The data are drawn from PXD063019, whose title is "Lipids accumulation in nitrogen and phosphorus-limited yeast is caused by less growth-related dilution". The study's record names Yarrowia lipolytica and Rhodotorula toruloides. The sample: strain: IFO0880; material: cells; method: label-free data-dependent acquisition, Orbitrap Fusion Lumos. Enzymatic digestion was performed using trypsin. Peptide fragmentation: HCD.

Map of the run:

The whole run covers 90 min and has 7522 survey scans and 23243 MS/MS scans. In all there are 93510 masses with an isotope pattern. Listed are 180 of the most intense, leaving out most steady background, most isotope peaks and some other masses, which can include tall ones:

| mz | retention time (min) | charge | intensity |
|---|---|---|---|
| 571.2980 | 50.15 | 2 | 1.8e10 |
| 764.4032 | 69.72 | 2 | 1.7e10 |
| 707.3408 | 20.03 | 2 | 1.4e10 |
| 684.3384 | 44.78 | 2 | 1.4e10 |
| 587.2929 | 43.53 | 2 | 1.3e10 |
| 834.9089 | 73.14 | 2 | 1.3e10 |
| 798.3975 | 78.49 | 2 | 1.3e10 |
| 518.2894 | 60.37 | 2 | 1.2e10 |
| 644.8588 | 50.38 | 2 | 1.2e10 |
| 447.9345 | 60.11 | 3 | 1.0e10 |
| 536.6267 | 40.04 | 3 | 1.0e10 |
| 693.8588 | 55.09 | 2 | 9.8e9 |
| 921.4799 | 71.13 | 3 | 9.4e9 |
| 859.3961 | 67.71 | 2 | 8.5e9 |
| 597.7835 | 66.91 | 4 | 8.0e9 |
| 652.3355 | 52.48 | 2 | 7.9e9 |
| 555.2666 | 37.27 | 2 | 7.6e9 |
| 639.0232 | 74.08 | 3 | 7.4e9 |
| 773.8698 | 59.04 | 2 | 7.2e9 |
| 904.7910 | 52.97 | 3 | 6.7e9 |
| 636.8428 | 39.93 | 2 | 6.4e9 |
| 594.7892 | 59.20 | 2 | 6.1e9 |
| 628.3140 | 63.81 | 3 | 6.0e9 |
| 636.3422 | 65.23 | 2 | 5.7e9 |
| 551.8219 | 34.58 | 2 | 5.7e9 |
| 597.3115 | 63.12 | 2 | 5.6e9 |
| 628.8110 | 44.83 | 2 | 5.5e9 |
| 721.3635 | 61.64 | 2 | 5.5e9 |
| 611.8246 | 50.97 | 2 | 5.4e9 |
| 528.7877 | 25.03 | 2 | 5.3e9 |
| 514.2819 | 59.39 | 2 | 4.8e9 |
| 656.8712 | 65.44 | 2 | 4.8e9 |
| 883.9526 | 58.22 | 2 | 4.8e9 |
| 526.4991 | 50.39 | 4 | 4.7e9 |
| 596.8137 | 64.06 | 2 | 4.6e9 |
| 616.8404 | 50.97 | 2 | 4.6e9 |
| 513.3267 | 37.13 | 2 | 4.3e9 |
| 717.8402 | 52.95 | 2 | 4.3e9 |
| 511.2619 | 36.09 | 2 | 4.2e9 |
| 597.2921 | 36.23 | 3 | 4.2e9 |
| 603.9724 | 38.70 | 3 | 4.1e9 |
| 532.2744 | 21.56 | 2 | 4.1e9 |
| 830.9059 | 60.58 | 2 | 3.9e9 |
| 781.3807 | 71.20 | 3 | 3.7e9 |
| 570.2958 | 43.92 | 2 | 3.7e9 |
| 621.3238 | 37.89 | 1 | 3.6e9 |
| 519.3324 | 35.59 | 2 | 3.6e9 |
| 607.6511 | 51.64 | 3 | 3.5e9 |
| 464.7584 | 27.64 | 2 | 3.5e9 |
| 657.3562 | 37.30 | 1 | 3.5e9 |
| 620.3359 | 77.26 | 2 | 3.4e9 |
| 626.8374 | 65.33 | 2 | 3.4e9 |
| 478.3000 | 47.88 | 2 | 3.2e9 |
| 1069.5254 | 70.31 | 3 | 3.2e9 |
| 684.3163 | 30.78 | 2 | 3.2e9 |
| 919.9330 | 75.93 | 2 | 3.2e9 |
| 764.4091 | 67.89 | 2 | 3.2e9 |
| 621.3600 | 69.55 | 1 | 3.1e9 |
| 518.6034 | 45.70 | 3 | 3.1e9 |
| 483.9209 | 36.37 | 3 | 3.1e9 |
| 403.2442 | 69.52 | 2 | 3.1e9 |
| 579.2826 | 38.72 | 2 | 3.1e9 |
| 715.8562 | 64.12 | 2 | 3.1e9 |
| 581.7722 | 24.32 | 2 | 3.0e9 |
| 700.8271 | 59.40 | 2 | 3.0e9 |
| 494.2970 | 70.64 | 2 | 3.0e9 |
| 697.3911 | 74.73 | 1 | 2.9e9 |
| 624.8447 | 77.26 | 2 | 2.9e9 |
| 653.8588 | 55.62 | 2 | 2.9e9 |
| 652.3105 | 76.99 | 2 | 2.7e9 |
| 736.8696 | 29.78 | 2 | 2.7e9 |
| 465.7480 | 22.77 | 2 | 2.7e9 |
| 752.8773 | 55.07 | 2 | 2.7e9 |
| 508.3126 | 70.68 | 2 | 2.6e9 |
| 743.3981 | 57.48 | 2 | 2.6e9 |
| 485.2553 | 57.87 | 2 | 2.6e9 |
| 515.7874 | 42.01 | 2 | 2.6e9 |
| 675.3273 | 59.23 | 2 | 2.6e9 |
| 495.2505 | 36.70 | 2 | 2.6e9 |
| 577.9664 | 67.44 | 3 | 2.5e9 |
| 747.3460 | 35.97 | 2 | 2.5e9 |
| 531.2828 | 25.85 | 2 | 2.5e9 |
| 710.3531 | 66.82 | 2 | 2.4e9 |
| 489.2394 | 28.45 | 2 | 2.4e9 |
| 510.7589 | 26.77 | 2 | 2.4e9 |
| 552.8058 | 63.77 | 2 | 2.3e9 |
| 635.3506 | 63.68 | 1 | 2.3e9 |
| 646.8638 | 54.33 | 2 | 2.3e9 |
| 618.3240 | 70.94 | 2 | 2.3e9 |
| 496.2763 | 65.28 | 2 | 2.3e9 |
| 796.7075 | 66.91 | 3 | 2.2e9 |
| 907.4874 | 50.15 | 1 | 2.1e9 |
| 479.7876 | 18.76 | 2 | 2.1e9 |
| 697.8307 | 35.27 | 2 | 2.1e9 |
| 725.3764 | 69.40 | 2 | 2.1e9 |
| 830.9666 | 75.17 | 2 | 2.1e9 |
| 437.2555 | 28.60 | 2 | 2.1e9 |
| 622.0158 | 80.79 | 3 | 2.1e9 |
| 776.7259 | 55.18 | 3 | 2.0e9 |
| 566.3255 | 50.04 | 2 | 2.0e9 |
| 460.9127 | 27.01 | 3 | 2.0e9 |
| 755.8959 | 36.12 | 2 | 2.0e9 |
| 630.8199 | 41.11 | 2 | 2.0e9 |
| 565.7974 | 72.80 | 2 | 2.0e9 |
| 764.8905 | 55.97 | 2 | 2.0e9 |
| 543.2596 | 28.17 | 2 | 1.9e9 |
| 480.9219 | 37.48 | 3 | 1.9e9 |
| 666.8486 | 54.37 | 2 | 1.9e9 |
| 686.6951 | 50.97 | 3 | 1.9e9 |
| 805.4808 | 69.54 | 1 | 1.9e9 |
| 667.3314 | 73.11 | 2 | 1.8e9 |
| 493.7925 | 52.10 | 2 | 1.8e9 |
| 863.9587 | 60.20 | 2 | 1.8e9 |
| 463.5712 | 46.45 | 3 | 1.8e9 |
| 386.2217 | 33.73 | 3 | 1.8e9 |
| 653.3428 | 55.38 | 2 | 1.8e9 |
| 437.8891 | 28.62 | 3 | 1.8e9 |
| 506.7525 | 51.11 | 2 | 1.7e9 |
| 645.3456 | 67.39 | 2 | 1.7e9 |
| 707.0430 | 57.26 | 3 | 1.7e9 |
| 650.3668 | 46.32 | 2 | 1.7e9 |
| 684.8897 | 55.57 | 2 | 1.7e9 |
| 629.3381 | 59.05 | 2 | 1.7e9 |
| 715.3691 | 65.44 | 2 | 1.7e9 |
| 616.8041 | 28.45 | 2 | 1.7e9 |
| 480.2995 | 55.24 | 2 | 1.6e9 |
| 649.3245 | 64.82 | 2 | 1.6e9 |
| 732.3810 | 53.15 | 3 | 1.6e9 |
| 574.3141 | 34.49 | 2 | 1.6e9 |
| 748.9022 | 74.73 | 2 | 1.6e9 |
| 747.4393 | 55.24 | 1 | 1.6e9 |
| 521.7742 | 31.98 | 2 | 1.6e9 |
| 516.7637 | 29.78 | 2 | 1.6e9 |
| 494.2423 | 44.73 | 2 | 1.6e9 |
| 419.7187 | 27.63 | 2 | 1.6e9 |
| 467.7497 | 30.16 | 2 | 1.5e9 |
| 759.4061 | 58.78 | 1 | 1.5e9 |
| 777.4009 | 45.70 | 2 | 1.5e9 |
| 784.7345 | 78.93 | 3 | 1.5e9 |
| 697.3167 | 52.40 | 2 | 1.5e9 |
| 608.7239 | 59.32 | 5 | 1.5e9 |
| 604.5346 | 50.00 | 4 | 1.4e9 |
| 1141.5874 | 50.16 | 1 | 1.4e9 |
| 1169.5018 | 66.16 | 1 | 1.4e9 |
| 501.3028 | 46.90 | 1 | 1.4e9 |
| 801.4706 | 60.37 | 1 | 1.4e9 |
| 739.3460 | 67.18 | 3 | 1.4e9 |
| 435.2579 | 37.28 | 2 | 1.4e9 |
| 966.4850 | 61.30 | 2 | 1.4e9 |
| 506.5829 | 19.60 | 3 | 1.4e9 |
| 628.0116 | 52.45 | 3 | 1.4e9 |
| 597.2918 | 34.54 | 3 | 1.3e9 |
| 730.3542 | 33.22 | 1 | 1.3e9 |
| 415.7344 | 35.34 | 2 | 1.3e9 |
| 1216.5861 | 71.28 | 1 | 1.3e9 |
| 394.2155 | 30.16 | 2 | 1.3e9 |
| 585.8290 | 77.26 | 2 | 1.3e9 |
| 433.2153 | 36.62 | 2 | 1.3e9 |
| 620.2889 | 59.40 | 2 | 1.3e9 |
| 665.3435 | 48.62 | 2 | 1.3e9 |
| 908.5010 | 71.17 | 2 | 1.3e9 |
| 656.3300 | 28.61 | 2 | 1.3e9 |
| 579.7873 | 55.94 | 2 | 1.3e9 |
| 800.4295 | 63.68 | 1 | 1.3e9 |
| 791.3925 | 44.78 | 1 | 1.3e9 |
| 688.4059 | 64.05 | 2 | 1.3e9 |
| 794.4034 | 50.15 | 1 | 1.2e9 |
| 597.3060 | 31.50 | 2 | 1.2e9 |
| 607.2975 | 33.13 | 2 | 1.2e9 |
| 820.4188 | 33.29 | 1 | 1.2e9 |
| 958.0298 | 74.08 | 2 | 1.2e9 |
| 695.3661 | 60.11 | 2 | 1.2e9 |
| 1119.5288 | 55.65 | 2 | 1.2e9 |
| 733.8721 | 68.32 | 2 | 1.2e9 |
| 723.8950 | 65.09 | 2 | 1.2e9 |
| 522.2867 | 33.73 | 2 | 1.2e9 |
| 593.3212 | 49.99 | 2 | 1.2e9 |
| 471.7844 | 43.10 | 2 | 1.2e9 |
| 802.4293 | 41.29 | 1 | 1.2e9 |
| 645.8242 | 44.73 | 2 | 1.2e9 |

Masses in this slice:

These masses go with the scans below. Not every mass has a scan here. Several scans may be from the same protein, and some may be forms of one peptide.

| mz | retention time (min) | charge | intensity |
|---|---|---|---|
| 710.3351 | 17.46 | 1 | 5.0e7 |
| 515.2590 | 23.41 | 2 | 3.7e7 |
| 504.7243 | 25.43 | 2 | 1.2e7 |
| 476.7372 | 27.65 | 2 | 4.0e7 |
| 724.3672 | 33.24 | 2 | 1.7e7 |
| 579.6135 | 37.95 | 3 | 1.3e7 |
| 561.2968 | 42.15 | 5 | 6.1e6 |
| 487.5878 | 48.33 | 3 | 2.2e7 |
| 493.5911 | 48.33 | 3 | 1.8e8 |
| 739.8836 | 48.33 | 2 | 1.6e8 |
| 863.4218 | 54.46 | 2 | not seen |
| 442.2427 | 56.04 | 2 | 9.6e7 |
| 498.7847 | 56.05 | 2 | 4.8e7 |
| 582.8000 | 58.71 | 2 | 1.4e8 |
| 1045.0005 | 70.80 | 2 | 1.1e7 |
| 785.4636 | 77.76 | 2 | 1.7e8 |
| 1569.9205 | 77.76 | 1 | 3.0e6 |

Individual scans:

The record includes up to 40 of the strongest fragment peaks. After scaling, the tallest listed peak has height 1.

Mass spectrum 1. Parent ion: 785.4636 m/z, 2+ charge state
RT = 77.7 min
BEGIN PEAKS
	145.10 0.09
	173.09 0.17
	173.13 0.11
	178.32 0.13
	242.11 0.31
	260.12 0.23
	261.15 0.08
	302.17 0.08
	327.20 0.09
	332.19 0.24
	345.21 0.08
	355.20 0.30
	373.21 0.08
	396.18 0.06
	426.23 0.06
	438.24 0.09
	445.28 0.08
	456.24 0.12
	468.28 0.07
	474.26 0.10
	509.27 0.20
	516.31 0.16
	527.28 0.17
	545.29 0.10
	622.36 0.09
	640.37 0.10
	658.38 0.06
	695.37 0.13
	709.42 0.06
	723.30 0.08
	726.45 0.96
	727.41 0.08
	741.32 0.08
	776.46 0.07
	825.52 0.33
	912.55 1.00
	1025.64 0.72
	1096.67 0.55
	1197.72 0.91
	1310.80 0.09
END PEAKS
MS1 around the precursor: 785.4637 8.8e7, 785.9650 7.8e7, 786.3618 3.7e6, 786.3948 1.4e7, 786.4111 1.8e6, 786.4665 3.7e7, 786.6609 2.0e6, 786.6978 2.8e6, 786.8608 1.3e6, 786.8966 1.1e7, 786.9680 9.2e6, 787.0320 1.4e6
Ions assigned: y(2) +NK at 261.15 | y(3) +A at 332.19 | y(4) +I at 445.28 | y(5) +A at 516.31 | y(7) +PI at 726.45 | y(8) +V at 825.52 | y(9) +S at 912.55 | y(10) +L at 1025.64 | y(11) +A at 1096.67 | y(12) +T at 1197.72 | y(13) +I at 1310.80 | b(2) +TA at 173.09 | b(3) +S at 260.12 | b(4) +I at 373.21 | b(5) +T at 474.26 | b(6) +A at 545.29 | b(7) +L at 658.38 | b(3)-H2O at 242.11 | b(4)-H2O at 355.20 | b(5)-H2O at 456.24 | b(6)-H2O at 527.28 | b(7)-H2O at 640.37 | b(8)-H2O at 727.41 | a(2) at 145.10 | a(4) at 345.21 | precursor-H2O²⁺ at 776.46 | internal SIT at 302.17
Peptide: TASITALSVPIAIANK (secure)
From: Capsular associated protein (FGENESH: predicted gene_6.352, A0A0K3CCT8)

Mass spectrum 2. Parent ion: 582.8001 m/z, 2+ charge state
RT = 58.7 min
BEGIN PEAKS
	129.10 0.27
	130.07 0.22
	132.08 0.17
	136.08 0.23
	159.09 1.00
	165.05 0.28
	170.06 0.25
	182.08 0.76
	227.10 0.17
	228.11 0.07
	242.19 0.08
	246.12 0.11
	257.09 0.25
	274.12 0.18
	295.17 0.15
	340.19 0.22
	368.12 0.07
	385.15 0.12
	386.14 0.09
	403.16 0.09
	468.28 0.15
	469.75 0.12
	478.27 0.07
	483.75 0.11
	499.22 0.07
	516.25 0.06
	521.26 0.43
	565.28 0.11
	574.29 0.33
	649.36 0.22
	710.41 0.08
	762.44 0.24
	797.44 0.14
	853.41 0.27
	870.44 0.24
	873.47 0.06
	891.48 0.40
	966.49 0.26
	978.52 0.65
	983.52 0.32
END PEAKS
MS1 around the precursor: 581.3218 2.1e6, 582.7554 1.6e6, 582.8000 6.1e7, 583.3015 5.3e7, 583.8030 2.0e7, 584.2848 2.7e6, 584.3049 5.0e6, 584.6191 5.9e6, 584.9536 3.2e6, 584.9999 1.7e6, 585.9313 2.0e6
Ions assigned: y(1) +Y at 182.08 | y(2) +I at 295.17 | y(4) +PE at 521.26 | y(5) +K at 649.36 | y(6) +L at 762.44 | y(7) +E at 891.48 | y(8) +S at 978.52 | b(2) +WS at 274.12 | b(3) +E at 403.16 | b(4) +L at 516.25 | b(7) +KPE at 870.44 | b(8) +I at 983.52 | y(7)-H2O at 873.47 | b(3)-H2O at 385.15 | b(7)-NH3 at 853.41 | b(8)-NH3 at 966.49 | b(8)-NH3²⁺ at 483.75 | a(2) at 246.12 | precursor-NH3²⁺ at 574.29 | internal PE at 227.10 | internal LK at 242.19 | internal PEI at 340.19 | internal ELKP at 468.28 | imm(Y) at 136.08 | imm(W) at 159.09
Peptide: WSELKPEIY (secure)
From: Aconitate hydratase (Rt10032_c11g4609, A0A511KJN2)

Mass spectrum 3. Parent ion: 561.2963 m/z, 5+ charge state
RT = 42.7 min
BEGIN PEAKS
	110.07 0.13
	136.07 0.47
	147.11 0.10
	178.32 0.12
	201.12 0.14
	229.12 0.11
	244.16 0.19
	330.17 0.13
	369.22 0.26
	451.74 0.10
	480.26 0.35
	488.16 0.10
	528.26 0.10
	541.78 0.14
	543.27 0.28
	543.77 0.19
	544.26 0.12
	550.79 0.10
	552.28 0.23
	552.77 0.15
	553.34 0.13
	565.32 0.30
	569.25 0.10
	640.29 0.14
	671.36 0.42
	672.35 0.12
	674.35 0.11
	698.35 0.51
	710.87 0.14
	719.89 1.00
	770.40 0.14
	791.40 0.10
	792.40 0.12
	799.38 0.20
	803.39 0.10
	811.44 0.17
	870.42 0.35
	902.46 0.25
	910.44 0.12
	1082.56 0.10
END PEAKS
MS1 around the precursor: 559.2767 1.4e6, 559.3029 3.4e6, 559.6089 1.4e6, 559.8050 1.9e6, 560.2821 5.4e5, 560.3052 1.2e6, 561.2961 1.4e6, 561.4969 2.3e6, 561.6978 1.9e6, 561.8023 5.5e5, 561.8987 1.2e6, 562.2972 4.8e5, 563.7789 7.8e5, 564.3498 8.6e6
Ions assigned: y(1) +K at 147.11 | y(10)²⁺ at 565.32 | y(12)²⁺ +PD at 671.36 | y(13)²⁺ +P at 719.89 | y(13)³⁺ at 480.26 | y(14)²⁺ +T at 770.40 | b(2) +VE at 229.12 | b(9) at 902.46 | b(9)²⁺ at 451.74 | b(11)²⁺ +PT at 550.79 | b(11)-H2O at 1082.56 | b(11)-H2O²⁺ at 541.78 | a(2) at 201.12 | imm(H) at 110.07 | imm(Y) at 136.07
Peptide: VEALHPSPAPTYTPPDHRPLPPSPTK (probable)
From: non-specific serine/threonine protein kinase (FGENESH: predicted gene_6.251, A0A0K3CEV0)

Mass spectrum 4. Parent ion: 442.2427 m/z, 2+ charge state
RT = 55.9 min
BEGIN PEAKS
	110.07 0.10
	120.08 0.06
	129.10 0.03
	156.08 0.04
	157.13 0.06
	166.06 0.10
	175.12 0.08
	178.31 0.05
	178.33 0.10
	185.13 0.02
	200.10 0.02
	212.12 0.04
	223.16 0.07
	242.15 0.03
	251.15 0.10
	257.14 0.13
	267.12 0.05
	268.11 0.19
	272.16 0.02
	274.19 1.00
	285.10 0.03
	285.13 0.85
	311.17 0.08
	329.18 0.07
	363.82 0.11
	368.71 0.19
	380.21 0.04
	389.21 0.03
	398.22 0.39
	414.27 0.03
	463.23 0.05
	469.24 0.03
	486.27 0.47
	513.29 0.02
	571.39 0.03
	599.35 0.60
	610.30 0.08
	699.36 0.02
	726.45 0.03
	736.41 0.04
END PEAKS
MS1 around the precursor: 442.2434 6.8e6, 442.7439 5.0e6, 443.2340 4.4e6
Ions assigned: y(1) +R at 175.12 | y(2) +V at 274.19 | y(3) +D at 389.21 | y(4) +P at 486.27 | y(5) +L at 599.35 | y(6) +H at 736.41 | y(6)²⁺ at 368.71 | b(2) +FH at 285.13 | b(3) +L at 398.22 | b(5) +PD at 610.30 | b(3)-H2O at 380.21 | a(2) at 257.14 | internal HL-CO at 223.16 | internal HL at 251.15 | internal HLPD at 463.23 | imm(H) at 110.07 | imm(F) at 120.08
Peptide: FHLPDVR (secure)
From: Aconitate hydratase (Rt10032_c11g4609, A0A511KJN2)

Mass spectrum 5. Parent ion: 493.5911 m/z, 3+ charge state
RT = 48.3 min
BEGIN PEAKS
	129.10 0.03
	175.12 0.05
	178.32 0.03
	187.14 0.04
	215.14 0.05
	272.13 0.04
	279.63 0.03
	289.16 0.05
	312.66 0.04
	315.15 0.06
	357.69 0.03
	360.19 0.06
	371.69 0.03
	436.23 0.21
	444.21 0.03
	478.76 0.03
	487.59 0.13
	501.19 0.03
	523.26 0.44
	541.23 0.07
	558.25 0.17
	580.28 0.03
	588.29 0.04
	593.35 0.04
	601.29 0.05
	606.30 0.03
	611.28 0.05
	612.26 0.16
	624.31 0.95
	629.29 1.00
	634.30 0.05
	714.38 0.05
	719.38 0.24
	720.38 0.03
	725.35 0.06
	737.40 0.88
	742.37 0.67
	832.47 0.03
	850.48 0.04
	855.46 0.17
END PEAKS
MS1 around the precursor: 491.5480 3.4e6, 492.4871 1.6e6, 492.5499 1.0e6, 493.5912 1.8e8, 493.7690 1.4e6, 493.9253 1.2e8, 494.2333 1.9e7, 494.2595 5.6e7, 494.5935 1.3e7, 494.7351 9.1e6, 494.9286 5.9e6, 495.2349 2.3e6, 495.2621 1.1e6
Ions assigned: y(1) +R at 175.12 | y(2) +N at 289.16 | y(3) +F at 436.23 | y(4) +S at 523.26 | y(5) +T at 624.31 | y(5)²⁺ at 312.66 | y(6) +L at 737.40 | y(7) +I at 850.48 | b(4) at 444.21 | b(5) +N at 558.25 | b(5)²⁺ at 279.63 | b(6) +A at 629.29 | b(6)²⁺ at 315.15 | b(7) +I at 742.37 | b(7)²⁺ at 371.69 | b(8) +L at 855.46 | b(9)²⁺ +T at 478.76 | y(2)-NH3 at 272.13 | y(5)-H2O at 606.30 | y(6)-H2O at 719.38 | y(6)-H2O²⁺ at 360.19 | y(7)-H2O at 832.47 | b(5)-NH3 at 541.23 | b(6)-H2O at 611.28 | b(6)-NH3 at 612.26 | b(7)-NH3 at 725.35 | a(6) at 601.29 | a(7) at 714.38 | precursor-H2O³⁺ at 487.59 | internal LT-CO at 187.14 | internal LT at 215.14
Peptide: KGEENAILTSFNR (secure)
From: Aconitate hydratase (Rt10032_c11g4609, A0A511KJN2)

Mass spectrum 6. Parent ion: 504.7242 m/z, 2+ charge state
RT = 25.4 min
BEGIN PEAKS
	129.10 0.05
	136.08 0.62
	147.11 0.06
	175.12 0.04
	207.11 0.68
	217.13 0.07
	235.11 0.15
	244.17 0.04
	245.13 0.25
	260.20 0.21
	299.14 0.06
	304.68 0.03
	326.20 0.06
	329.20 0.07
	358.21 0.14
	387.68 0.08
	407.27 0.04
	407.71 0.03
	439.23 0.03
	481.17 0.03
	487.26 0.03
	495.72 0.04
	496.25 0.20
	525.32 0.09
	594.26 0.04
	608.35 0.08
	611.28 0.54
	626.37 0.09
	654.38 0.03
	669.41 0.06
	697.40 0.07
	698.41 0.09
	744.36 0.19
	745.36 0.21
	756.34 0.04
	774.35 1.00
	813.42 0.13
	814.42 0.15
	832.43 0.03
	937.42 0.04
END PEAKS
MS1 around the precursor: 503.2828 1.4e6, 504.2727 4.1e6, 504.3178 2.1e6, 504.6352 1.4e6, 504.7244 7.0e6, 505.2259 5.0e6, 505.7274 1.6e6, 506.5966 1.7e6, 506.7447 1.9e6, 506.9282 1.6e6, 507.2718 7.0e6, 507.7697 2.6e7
Ions assigned: y(1) +R at 175.12 | y(3) +YT at 439.23 | y(4) +G at 496.25 | y(5) +D at 611.28 | y(6) +Y at 774.35 | y(6)²⁺ at 387.68 | y(7) +Y at 937.42 | b(2) +AY at 235.11 | y(5)-NH3 at 594.26 | y(6)-H2O at 756.34 | a(2) at 207.11 | precursor-H2O²⁺ at 495.72 | imm(Y) at 136.08
Peptide: AYYDGYTR (secure)
From: BY PROTMAP: gi|472588406|gb|EMS25878.1| cell wall integrity signaling protein [Rhodosporidium toruloides NP11] gi|647396197|emb|CDR38221.1| RHTO0S03e06150g1_1 [Rhodosporidium toruloides] (FGENESH: predicted gene_1.615, A0A0K3C523)

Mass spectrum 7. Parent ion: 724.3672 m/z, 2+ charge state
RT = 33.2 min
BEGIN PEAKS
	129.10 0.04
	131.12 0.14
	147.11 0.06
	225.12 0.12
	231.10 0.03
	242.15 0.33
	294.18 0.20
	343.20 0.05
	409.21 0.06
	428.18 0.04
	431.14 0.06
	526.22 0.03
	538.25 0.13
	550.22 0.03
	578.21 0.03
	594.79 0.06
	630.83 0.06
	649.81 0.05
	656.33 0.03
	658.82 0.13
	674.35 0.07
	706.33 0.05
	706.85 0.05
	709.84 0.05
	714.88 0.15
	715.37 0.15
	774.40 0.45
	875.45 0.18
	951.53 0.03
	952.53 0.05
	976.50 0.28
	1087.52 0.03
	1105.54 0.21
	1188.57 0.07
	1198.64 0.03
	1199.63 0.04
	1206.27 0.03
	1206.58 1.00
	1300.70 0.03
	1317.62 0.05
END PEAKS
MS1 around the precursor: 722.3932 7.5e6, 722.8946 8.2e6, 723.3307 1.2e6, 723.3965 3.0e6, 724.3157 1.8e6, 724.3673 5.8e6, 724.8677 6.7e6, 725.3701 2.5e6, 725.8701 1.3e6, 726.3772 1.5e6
Ions assigned: y(1) +K at 147.11 | y(7) at 774.40 | y(8) +T at 875.45 | y(9) +T at 976.50 | y(10) +E at 1105.54 | y(11) +T at 1206.58 | b(2) +IQ at 242.15 | b(3) +T at 343.20 | y(1)-H2O at 129.10 | y(10)-H2O at 1087.52 | y(11)-H2O at 1188.57 | y(11)-H2O²⁺ at 594.79 | y(12)-NH3 at 1317.62 | y(12)-H2O²⁺ at 658.82 | b(2)-NH3 at 225.12 | b(6)-H2O at 656.33 | precursor-H2O²⁺ at 715.37 | internal TE at 231.10 | internal PNTD at 428.18
Peptide: IQTETTPNTDSLK (secure)
From: a variant or close relative of Aconitate hydratase (Rt10032_c11g4609, A0A511KJN2)

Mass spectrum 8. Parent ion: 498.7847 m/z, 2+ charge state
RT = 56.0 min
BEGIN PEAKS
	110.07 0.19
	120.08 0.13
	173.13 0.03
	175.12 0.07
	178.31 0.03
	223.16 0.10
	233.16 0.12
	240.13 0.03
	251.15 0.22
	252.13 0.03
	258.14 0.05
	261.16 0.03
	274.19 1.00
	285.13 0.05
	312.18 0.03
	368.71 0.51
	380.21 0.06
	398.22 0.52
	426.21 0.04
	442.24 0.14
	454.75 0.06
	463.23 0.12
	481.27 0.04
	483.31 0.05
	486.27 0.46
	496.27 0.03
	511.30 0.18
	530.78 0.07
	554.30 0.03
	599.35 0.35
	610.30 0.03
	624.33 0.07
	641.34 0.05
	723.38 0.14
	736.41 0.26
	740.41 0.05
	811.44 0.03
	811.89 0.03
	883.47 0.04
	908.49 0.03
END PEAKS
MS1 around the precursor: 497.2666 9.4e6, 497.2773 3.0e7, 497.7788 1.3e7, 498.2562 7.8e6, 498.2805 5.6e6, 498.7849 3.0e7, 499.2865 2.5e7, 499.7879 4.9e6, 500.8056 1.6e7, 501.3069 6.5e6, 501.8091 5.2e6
Relative to scan 4, this peptide measures about 113.08 Da heavier. The two peak together, so the shorter may have broken off the longer in the ion source. Shared peaks include scan 4's y(1), y(2), y(4), y(5), y(6) and y(6)²⁺. Moved by the same mass: that scan's b(2) to 398.22 (b(3) here), b(3) to 511.30 (b(4) here), b(5) to 723.38 (b(6) here).
Ions assigned: y(1) +R at 175.12 | y(2) +V at 274.19 | y(4) +PD at 486.27 | y(5) +L at 599.35 | y(6) +H at 736.41 | y(6)²⁺ at 368.71 | y(7) +F at 883.47 | y(7)²⁺ at 442.24 | b(2) +LF at 261.16 | b(3) +H at 398.22 | b(4) +L at 511.30 | b(6) +PD at 723.38 | b(3)-H2O at 380.21 | a(2) at 233.16 | a(4) at 483.31 | internal HL-CO at 223.16 | internal HL at 251.15 | internal FH at 285.13 | internal HLPD at 463.23 | imm(H) at 110.07 | imm(F) at 120.08
Peptide: LFHLPDVR (secure)
From: Aconitate hydratase (Rt10032_c11g4609, A0A511KJN2)

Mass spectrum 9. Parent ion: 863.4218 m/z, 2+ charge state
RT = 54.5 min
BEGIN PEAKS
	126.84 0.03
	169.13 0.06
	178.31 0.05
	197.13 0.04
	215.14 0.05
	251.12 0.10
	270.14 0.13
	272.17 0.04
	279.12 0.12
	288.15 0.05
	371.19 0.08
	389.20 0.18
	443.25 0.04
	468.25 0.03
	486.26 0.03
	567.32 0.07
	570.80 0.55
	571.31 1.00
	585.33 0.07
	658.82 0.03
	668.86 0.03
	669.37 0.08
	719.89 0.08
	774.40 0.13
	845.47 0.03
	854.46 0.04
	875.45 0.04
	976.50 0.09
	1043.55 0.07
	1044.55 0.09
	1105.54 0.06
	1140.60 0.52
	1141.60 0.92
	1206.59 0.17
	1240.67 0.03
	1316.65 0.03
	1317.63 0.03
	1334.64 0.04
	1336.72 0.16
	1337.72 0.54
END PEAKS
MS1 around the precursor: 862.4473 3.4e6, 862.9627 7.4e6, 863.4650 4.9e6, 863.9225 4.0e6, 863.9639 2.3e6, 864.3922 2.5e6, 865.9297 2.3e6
Relative to scan 7, the neutral mass is about 278.11 Da heavier. Shared peaks include scan 7's y(7), y(8), y(9), y(10) and y(11).
Ions assigned: y(7) at 774.40 | y(8) +T at 875.45 | y(9) +T at 976.50 | y(10) +E at 1105.54 | y(11) +T at 1206.59 | y(12) +Q at 1334.64 | b(2) +MF at 279.12 | y(12)-NH3 at 1317.63 | y(12)-H2O²⁺ at 658.82 | a(2) at 251.12
Peptide: MFIQTETTPNTDSLK (probable)
From: a variant or close relative of Aconitate hydratase (Rt10032_c11g4609, A0A511KJN2)

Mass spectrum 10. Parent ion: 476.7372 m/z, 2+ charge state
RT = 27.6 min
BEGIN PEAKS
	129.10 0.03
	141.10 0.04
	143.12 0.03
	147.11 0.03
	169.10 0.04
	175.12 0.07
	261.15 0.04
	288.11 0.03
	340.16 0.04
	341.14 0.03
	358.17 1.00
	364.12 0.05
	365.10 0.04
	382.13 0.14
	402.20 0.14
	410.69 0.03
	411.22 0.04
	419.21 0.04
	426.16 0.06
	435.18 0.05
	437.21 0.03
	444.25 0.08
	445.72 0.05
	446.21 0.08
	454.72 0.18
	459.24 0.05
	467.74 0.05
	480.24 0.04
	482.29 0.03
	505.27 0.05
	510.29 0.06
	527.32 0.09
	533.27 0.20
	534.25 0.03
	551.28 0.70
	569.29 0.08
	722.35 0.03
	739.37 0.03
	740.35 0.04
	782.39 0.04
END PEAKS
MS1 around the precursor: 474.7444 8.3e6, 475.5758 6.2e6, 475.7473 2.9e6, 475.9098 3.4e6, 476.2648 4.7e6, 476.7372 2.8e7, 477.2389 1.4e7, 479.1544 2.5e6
Ions assigned: -
Peptide: no peptide assigned

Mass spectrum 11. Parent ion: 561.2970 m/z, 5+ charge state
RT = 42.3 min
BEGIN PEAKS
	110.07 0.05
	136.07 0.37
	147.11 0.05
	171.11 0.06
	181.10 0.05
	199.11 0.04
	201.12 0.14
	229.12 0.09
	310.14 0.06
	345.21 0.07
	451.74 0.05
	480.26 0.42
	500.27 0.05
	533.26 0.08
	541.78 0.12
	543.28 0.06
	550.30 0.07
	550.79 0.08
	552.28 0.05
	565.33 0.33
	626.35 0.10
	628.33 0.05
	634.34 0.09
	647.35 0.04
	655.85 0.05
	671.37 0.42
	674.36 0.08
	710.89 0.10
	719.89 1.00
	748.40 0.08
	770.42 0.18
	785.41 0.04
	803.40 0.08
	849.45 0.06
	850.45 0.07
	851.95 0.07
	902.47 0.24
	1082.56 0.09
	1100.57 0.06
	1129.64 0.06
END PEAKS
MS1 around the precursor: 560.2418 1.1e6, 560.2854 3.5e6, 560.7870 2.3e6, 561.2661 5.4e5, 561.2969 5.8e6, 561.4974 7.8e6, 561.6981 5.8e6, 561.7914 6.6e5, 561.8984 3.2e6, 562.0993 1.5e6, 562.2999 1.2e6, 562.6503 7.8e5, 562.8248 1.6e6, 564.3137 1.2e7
The same precursor as scan 3 and at about the same time. The peaks in common include scan 3's b(9)²⁺, b(11)²⁺, y(1), y(10)²⁺, y(12)²⁺, y(13)²⁺, y(13)³⁺ and y(14)²⁺.
Ions assigned: y(1) +K at 147.11 | y(3) +PT at 345.21 | y(6) +PPS at 626.35 | y(10) at 1129.64 | y(10)²⁺ at 565.33 | y(12)²⁺ +PD at 671.37 | y(13)²⁺ +P at 719.89 | y(13)³⁺ at 480.26 | y(14)²⁺ +T at 770.42 | y(15)²⁺ +Y at 851.95 | y(17)³⁺ +PT at 634.34 | b(2) +VE at 229.12 | b(5) +ALH at 550.30 | b(6) +P at 647.35 | b(9) +SPA at 902.47 | b(9)²⁺ at 451.74 | b(10)²⁺ +P at 500.27 | b(11) +T at 1100.57 | b(11)²⁺ at 550.79 | y(13)-H2O²⁺ at 710.89 | b(11)-H2O at 1082.56 | b(11)-H2O²⁺ at 541.78 | a(2) at 201.12 | internal PT-CO at 171.11 | internal PT-H2O at 181.10 | internal PT at 199.11 | internal PPD at 310.14 | imm(H) at 110.07 | imm(Y) at 136.07
Peptide: VEALHPSPAPTYTPPDHRPLPPSPTK (secure)
From: non-specific serine/threonine protein kinase (FGENESH: predicted gene_6.251, A0A0K3CEV0)

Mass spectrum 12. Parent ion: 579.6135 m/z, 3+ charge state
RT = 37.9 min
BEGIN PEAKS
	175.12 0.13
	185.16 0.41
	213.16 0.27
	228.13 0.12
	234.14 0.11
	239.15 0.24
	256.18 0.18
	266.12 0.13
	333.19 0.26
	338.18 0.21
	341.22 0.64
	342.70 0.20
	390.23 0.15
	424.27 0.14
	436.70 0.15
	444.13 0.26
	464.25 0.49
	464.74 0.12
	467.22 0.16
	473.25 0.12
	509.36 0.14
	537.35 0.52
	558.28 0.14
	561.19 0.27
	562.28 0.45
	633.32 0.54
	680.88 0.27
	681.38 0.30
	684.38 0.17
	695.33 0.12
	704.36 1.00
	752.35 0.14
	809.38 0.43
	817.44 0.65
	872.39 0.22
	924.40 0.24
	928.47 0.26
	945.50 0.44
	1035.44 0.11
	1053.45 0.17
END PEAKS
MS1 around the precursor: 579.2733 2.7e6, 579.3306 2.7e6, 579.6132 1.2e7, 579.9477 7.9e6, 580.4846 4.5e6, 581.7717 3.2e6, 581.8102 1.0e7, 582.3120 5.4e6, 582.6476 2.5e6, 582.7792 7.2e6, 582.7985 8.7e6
Ions assigned: y(1) +R at 175.12 | y(2) +Y at 338.18 | y(3) +E at 467.22 | y(5) +DI at 695.33 | y(6) +G at 752.35 | y(7) +G at 809.38 | y(8) +D at 924.40 | y(9) +E at 1053.45 | b(2) +VR at 256.18 | b(4) +PA at 424.27 | b(5) +I at 537.35 | b(6) +M(+15.99) at 684.38 | b(6)²⁺ at 342.70 | y(9)-H2O at 1035.44 | b(2)-NH3 at 239.15 | a(5) at 509.36 | precursor-CH4SO³⁺ at 558.28
Peptide: VRPAIM(+15.99)EDGGDIEYR (secure)
From: Aconitate hydratase (Rt10032_c11g4609, A0A511KJN2)

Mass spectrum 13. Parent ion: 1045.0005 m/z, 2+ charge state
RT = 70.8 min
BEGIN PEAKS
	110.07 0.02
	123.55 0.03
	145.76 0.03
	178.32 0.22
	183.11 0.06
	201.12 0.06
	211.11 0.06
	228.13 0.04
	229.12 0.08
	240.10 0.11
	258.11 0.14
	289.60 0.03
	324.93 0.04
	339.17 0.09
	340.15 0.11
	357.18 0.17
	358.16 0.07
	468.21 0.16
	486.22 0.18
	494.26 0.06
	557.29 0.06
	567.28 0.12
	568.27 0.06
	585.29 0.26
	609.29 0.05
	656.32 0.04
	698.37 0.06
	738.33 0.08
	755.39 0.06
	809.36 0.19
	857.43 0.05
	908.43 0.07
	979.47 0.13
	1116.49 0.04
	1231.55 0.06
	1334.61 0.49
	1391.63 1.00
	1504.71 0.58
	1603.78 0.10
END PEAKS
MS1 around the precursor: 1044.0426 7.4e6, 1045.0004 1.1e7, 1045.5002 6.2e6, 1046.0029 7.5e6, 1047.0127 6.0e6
Ions assigned: y(4) at 494.26 | y(5) +D at 609.29 | y(6) +E at 738.33 | y(7) +A at 809.36 | y(8) +V at 908.43 | y(9) +A at 979.47 | y(12) +PEE at 1334.61 | y(13) +G at 1391.63 | y(14) +L at 1504.71 | y(15) +V at 1603.78 | b(2) +EV at 229.12 | b(3) +E at 358.16 | b(4) +Q at 486.22 | b(5) +V at 585.29 | b(6) +L at 698.37 | b(7) +G at 755.39 | y(16)-H2O²⁺ at 857.43 | b(2)-H2O at 211.11 | b(3)-H2O at 340.15 | b(4)-H2O at 468.21 | b(5)-H2O at 567.28 | b(5)-NH3 at 568.27 | a(2) at 201.12 | a(5) at 557.29 | internal EQ-H2O at 240.10 | internal EQ at 258.11 | internal VEQ-H2O at 339.17 | internal VEQ at 357.18
Peptide: EVEQVLGPEEAVAEDEFAK (secure)
From: Aconitate hydratase (Rt10032_c11g4609, A0A511KJN2)

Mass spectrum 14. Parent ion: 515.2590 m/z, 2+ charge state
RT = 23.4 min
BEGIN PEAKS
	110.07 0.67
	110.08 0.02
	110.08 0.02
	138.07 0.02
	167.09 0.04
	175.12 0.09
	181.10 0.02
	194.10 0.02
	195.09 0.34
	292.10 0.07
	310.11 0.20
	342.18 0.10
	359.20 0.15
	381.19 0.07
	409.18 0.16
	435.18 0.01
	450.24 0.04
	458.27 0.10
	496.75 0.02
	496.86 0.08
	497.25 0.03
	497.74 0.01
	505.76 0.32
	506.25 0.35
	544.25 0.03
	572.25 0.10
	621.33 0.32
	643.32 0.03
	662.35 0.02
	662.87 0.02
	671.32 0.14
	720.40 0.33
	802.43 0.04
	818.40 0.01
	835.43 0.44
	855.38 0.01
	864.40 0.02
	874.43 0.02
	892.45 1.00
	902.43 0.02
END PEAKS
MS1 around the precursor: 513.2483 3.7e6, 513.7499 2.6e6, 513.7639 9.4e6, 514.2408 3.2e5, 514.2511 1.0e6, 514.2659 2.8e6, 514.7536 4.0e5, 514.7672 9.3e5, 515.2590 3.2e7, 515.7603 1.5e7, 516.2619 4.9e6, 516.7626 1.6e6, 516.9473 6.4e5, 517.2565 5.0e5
Ions assigned: y(1) +R at 175.12 | y(3) +PS at 359.20 | y(4) +V at 458.27 | y(5) +Y at 621.33 | y(6) +V at 720.40 | y(7) +D at 835.43 | y(8) +G at 892.45 | b(2) +HG at 195.09 | b(3) +D at 310.11 | b(4) +V at 409.18 | b(5) +Y at 572.25 | b(6) +V at 671.32 | y(3)-NH3 at 342.18 | y(7)-NH3 at 818.40 | b(3)-H2O at 292.10 | a(2) at 167.09 | a(4) at 381.19 | a(5) at 544.25 | a(6) at 643.32 | precursor-H2O²⁺ at 506.25 | internal GDVY at 435.18 | imm(H) at 110.07
Peptide: HGDVYVPSR (secure)
From: BY PROTMAP: gi|472588406|gb|EMS25878.1| cell wall integrity signaling protein [Rhodosporidium toruloides NP11] gi|647396197|emb|CDR38221.1| RHTO0S03e06150g1_1 [Rhodosporidium toruloides] (FGENESH: predicted gene_1.615, A0A0K3C523)

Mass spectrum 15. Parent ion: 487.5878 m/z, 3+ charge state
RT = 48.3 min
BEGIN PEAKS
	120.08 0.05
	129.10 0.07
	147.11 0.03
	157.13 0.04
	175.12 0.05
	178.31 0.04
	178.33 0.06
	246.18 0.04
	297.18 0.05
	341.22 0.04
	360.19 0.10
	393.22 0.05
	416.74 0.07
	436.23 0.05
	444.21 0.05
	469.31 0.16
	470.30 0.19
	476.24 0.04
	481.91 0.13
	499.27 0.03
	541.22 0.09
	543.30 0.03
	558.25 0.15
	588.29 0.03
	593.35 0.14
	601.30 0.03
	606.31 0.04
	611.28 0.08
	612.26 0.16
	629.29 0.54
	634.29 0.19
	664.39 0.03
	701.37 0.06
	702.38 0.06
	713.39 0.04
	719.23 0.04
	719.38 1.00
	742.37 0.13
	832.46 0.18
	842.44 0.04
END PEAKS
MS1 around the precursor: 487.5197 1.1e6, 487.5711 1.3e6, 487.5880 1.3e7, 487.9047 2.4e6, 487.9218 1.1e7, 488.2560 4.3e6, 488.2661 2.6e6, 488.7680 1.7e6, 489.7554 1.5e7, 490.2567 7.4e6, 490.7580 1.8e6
Relative to scan 5, this peptide measures about 18.01 Da lighter. Recurring here: that scan's b(4), b(5), b(6), b(7), y(1) and y(3). Shifted by that mass: that scan's y(5) to 606.31, y(6) to 719.38, y(7) to 832.46.
Ions assigned: y(1) +R at 175.12 | y(3) +FN at 436.23 | y(5) +T(-18.01)S at 606.31 | y(6) +L at 719.38 | y(6)²⁺ at 360.19 | y(7) +I at 832.46 | y(7)²⁺ at 416.74 | b(4) at 444.21 | b(5) +N at 558.25 | b(6) +A at 629.29 | b(7) +I at 742.37 | y(5)-H2O at 588.29 | y(6)-H2O at 701.37 | b(5)-NH3 at 541.22 | b(6)-H2O at 611.28 | b(6)-NH3 at 612.26 | a(6) at 601.30 | precursor-NH3³⁺ at 481.91 | imm(F) at 120.08
Peptide: KGEENAILT(-18.01)SFNR (uncertain); alternatively KGEENAILTS(-18.01)FNR (outside chance)
From: Aconitate hydratase (Rt10032_c11g4609, A0A511KJN2)

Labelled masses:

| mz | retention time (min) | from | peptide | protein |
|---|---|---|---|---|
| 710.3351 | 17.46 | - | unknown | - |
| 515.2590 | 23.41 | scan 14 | HGDVYVPSR | BY PROTMAP: gi|472588406|gb|EMS25878.1| cell wall integrity signaling protein [Rhodosporidium toruloides NP11] gi|647396197|emb|CDR38221.1| RHTO0S03e06150g1_1 [Rhodosporidium toruloides] (A0A0K3C523) |
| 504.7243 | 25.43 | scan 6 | AYYDGYTR | BY PROTMAP: gi|472588406|gb|EMS25878.1| cell wall integrity signaling protein [Rhodosporidium toruloides NP11] gi|647396197|emb|CDR38221.1| RHTO0S03e06150g1_1 [Rhodosporidium toruloides] (A0A0K3C523) |
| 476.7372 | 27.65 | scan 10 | unknown | - |
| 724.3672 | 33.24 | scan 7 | IQTETTPNTDSLK | a variant or close relative of Aconitate hydratase (A0A511KJN2) |
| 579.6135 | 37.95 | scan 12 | VRPAIM(+15.99)EDGGDIEYR | Aconitate hydratase (A0A511KJN2) |
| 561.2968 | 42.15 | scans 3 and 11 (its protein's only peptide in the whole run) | VEALHPSPAPTYTPPDHRPLPPSPTK | non-specific serine/threonine protein kinase (A0A0K3CEV0) (rests on one peptide) |
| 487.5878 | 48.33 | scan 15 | KGEENAILT(-18.01)SFNR (site uncertain) | Aconitate hydratase (A0A511KJN2) |
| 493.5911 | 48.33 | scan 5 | KGEENAILTSFNR | Aconitate hydratase (A0A511KJN2) |
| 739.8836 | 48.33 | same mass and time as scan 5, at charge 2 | KGEENAILTSFNR | Aconitate hydratase (A0A511KJN2) |
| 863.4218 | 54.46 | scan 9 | MFIQTETTPNTDSLK | a variant or close relative of Aconitate hydratase (A0A511KJN2) |
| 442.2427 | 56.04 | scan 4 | FHLPDVR | Aconitate hydratase (A0A511KJN2) |
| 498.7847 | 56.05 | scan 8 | LFHLPDVR | Aconitate hydratase (A0A511KJN2) |
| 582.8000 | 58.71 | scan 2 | WSELKPEIY | Aconitate hydratase (A0A511KJN2) |
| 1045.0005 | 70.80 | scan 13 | EVEQVLGPEEAVAEDEFAK | Aconitate hydratase (A0A511KJN2) |
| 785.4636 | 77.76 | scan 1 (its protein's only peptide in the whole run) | TASITALSVPIAIANK | Capsular associated protein (A0A0K3CCT8) (rests on one peptide) |
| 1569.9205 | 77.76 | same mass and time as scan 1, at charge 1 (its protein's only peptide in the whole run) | TASITALSVPIAIANK | Capsular associated protein (A0A0K3CCT8) (rests on one peptide) |

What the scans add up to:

- Scans 2, 4, 5, 7, 8, 9, 12, 13 and 15: 8 peptides of Aconitate hydratase (Rt10032_c11g4609, A0A511KJN2) or of its close relatives.
- Scans 6 and 14: 2 peptides of BY PROTMAP: gi|472588406|gb|EMS25878.1| cell wall integrity signaling protein [Rhodosporidium toruloides NP11] gi|647396197|emb|CDR38221.1| RHTO0S03e06150g1_1 [Rhodosporidium toruloides] (FGENESH: predicted gene_1.615, A0A0K3C523). These scans cover residues 215-222 and 633-641 of its 852 residues.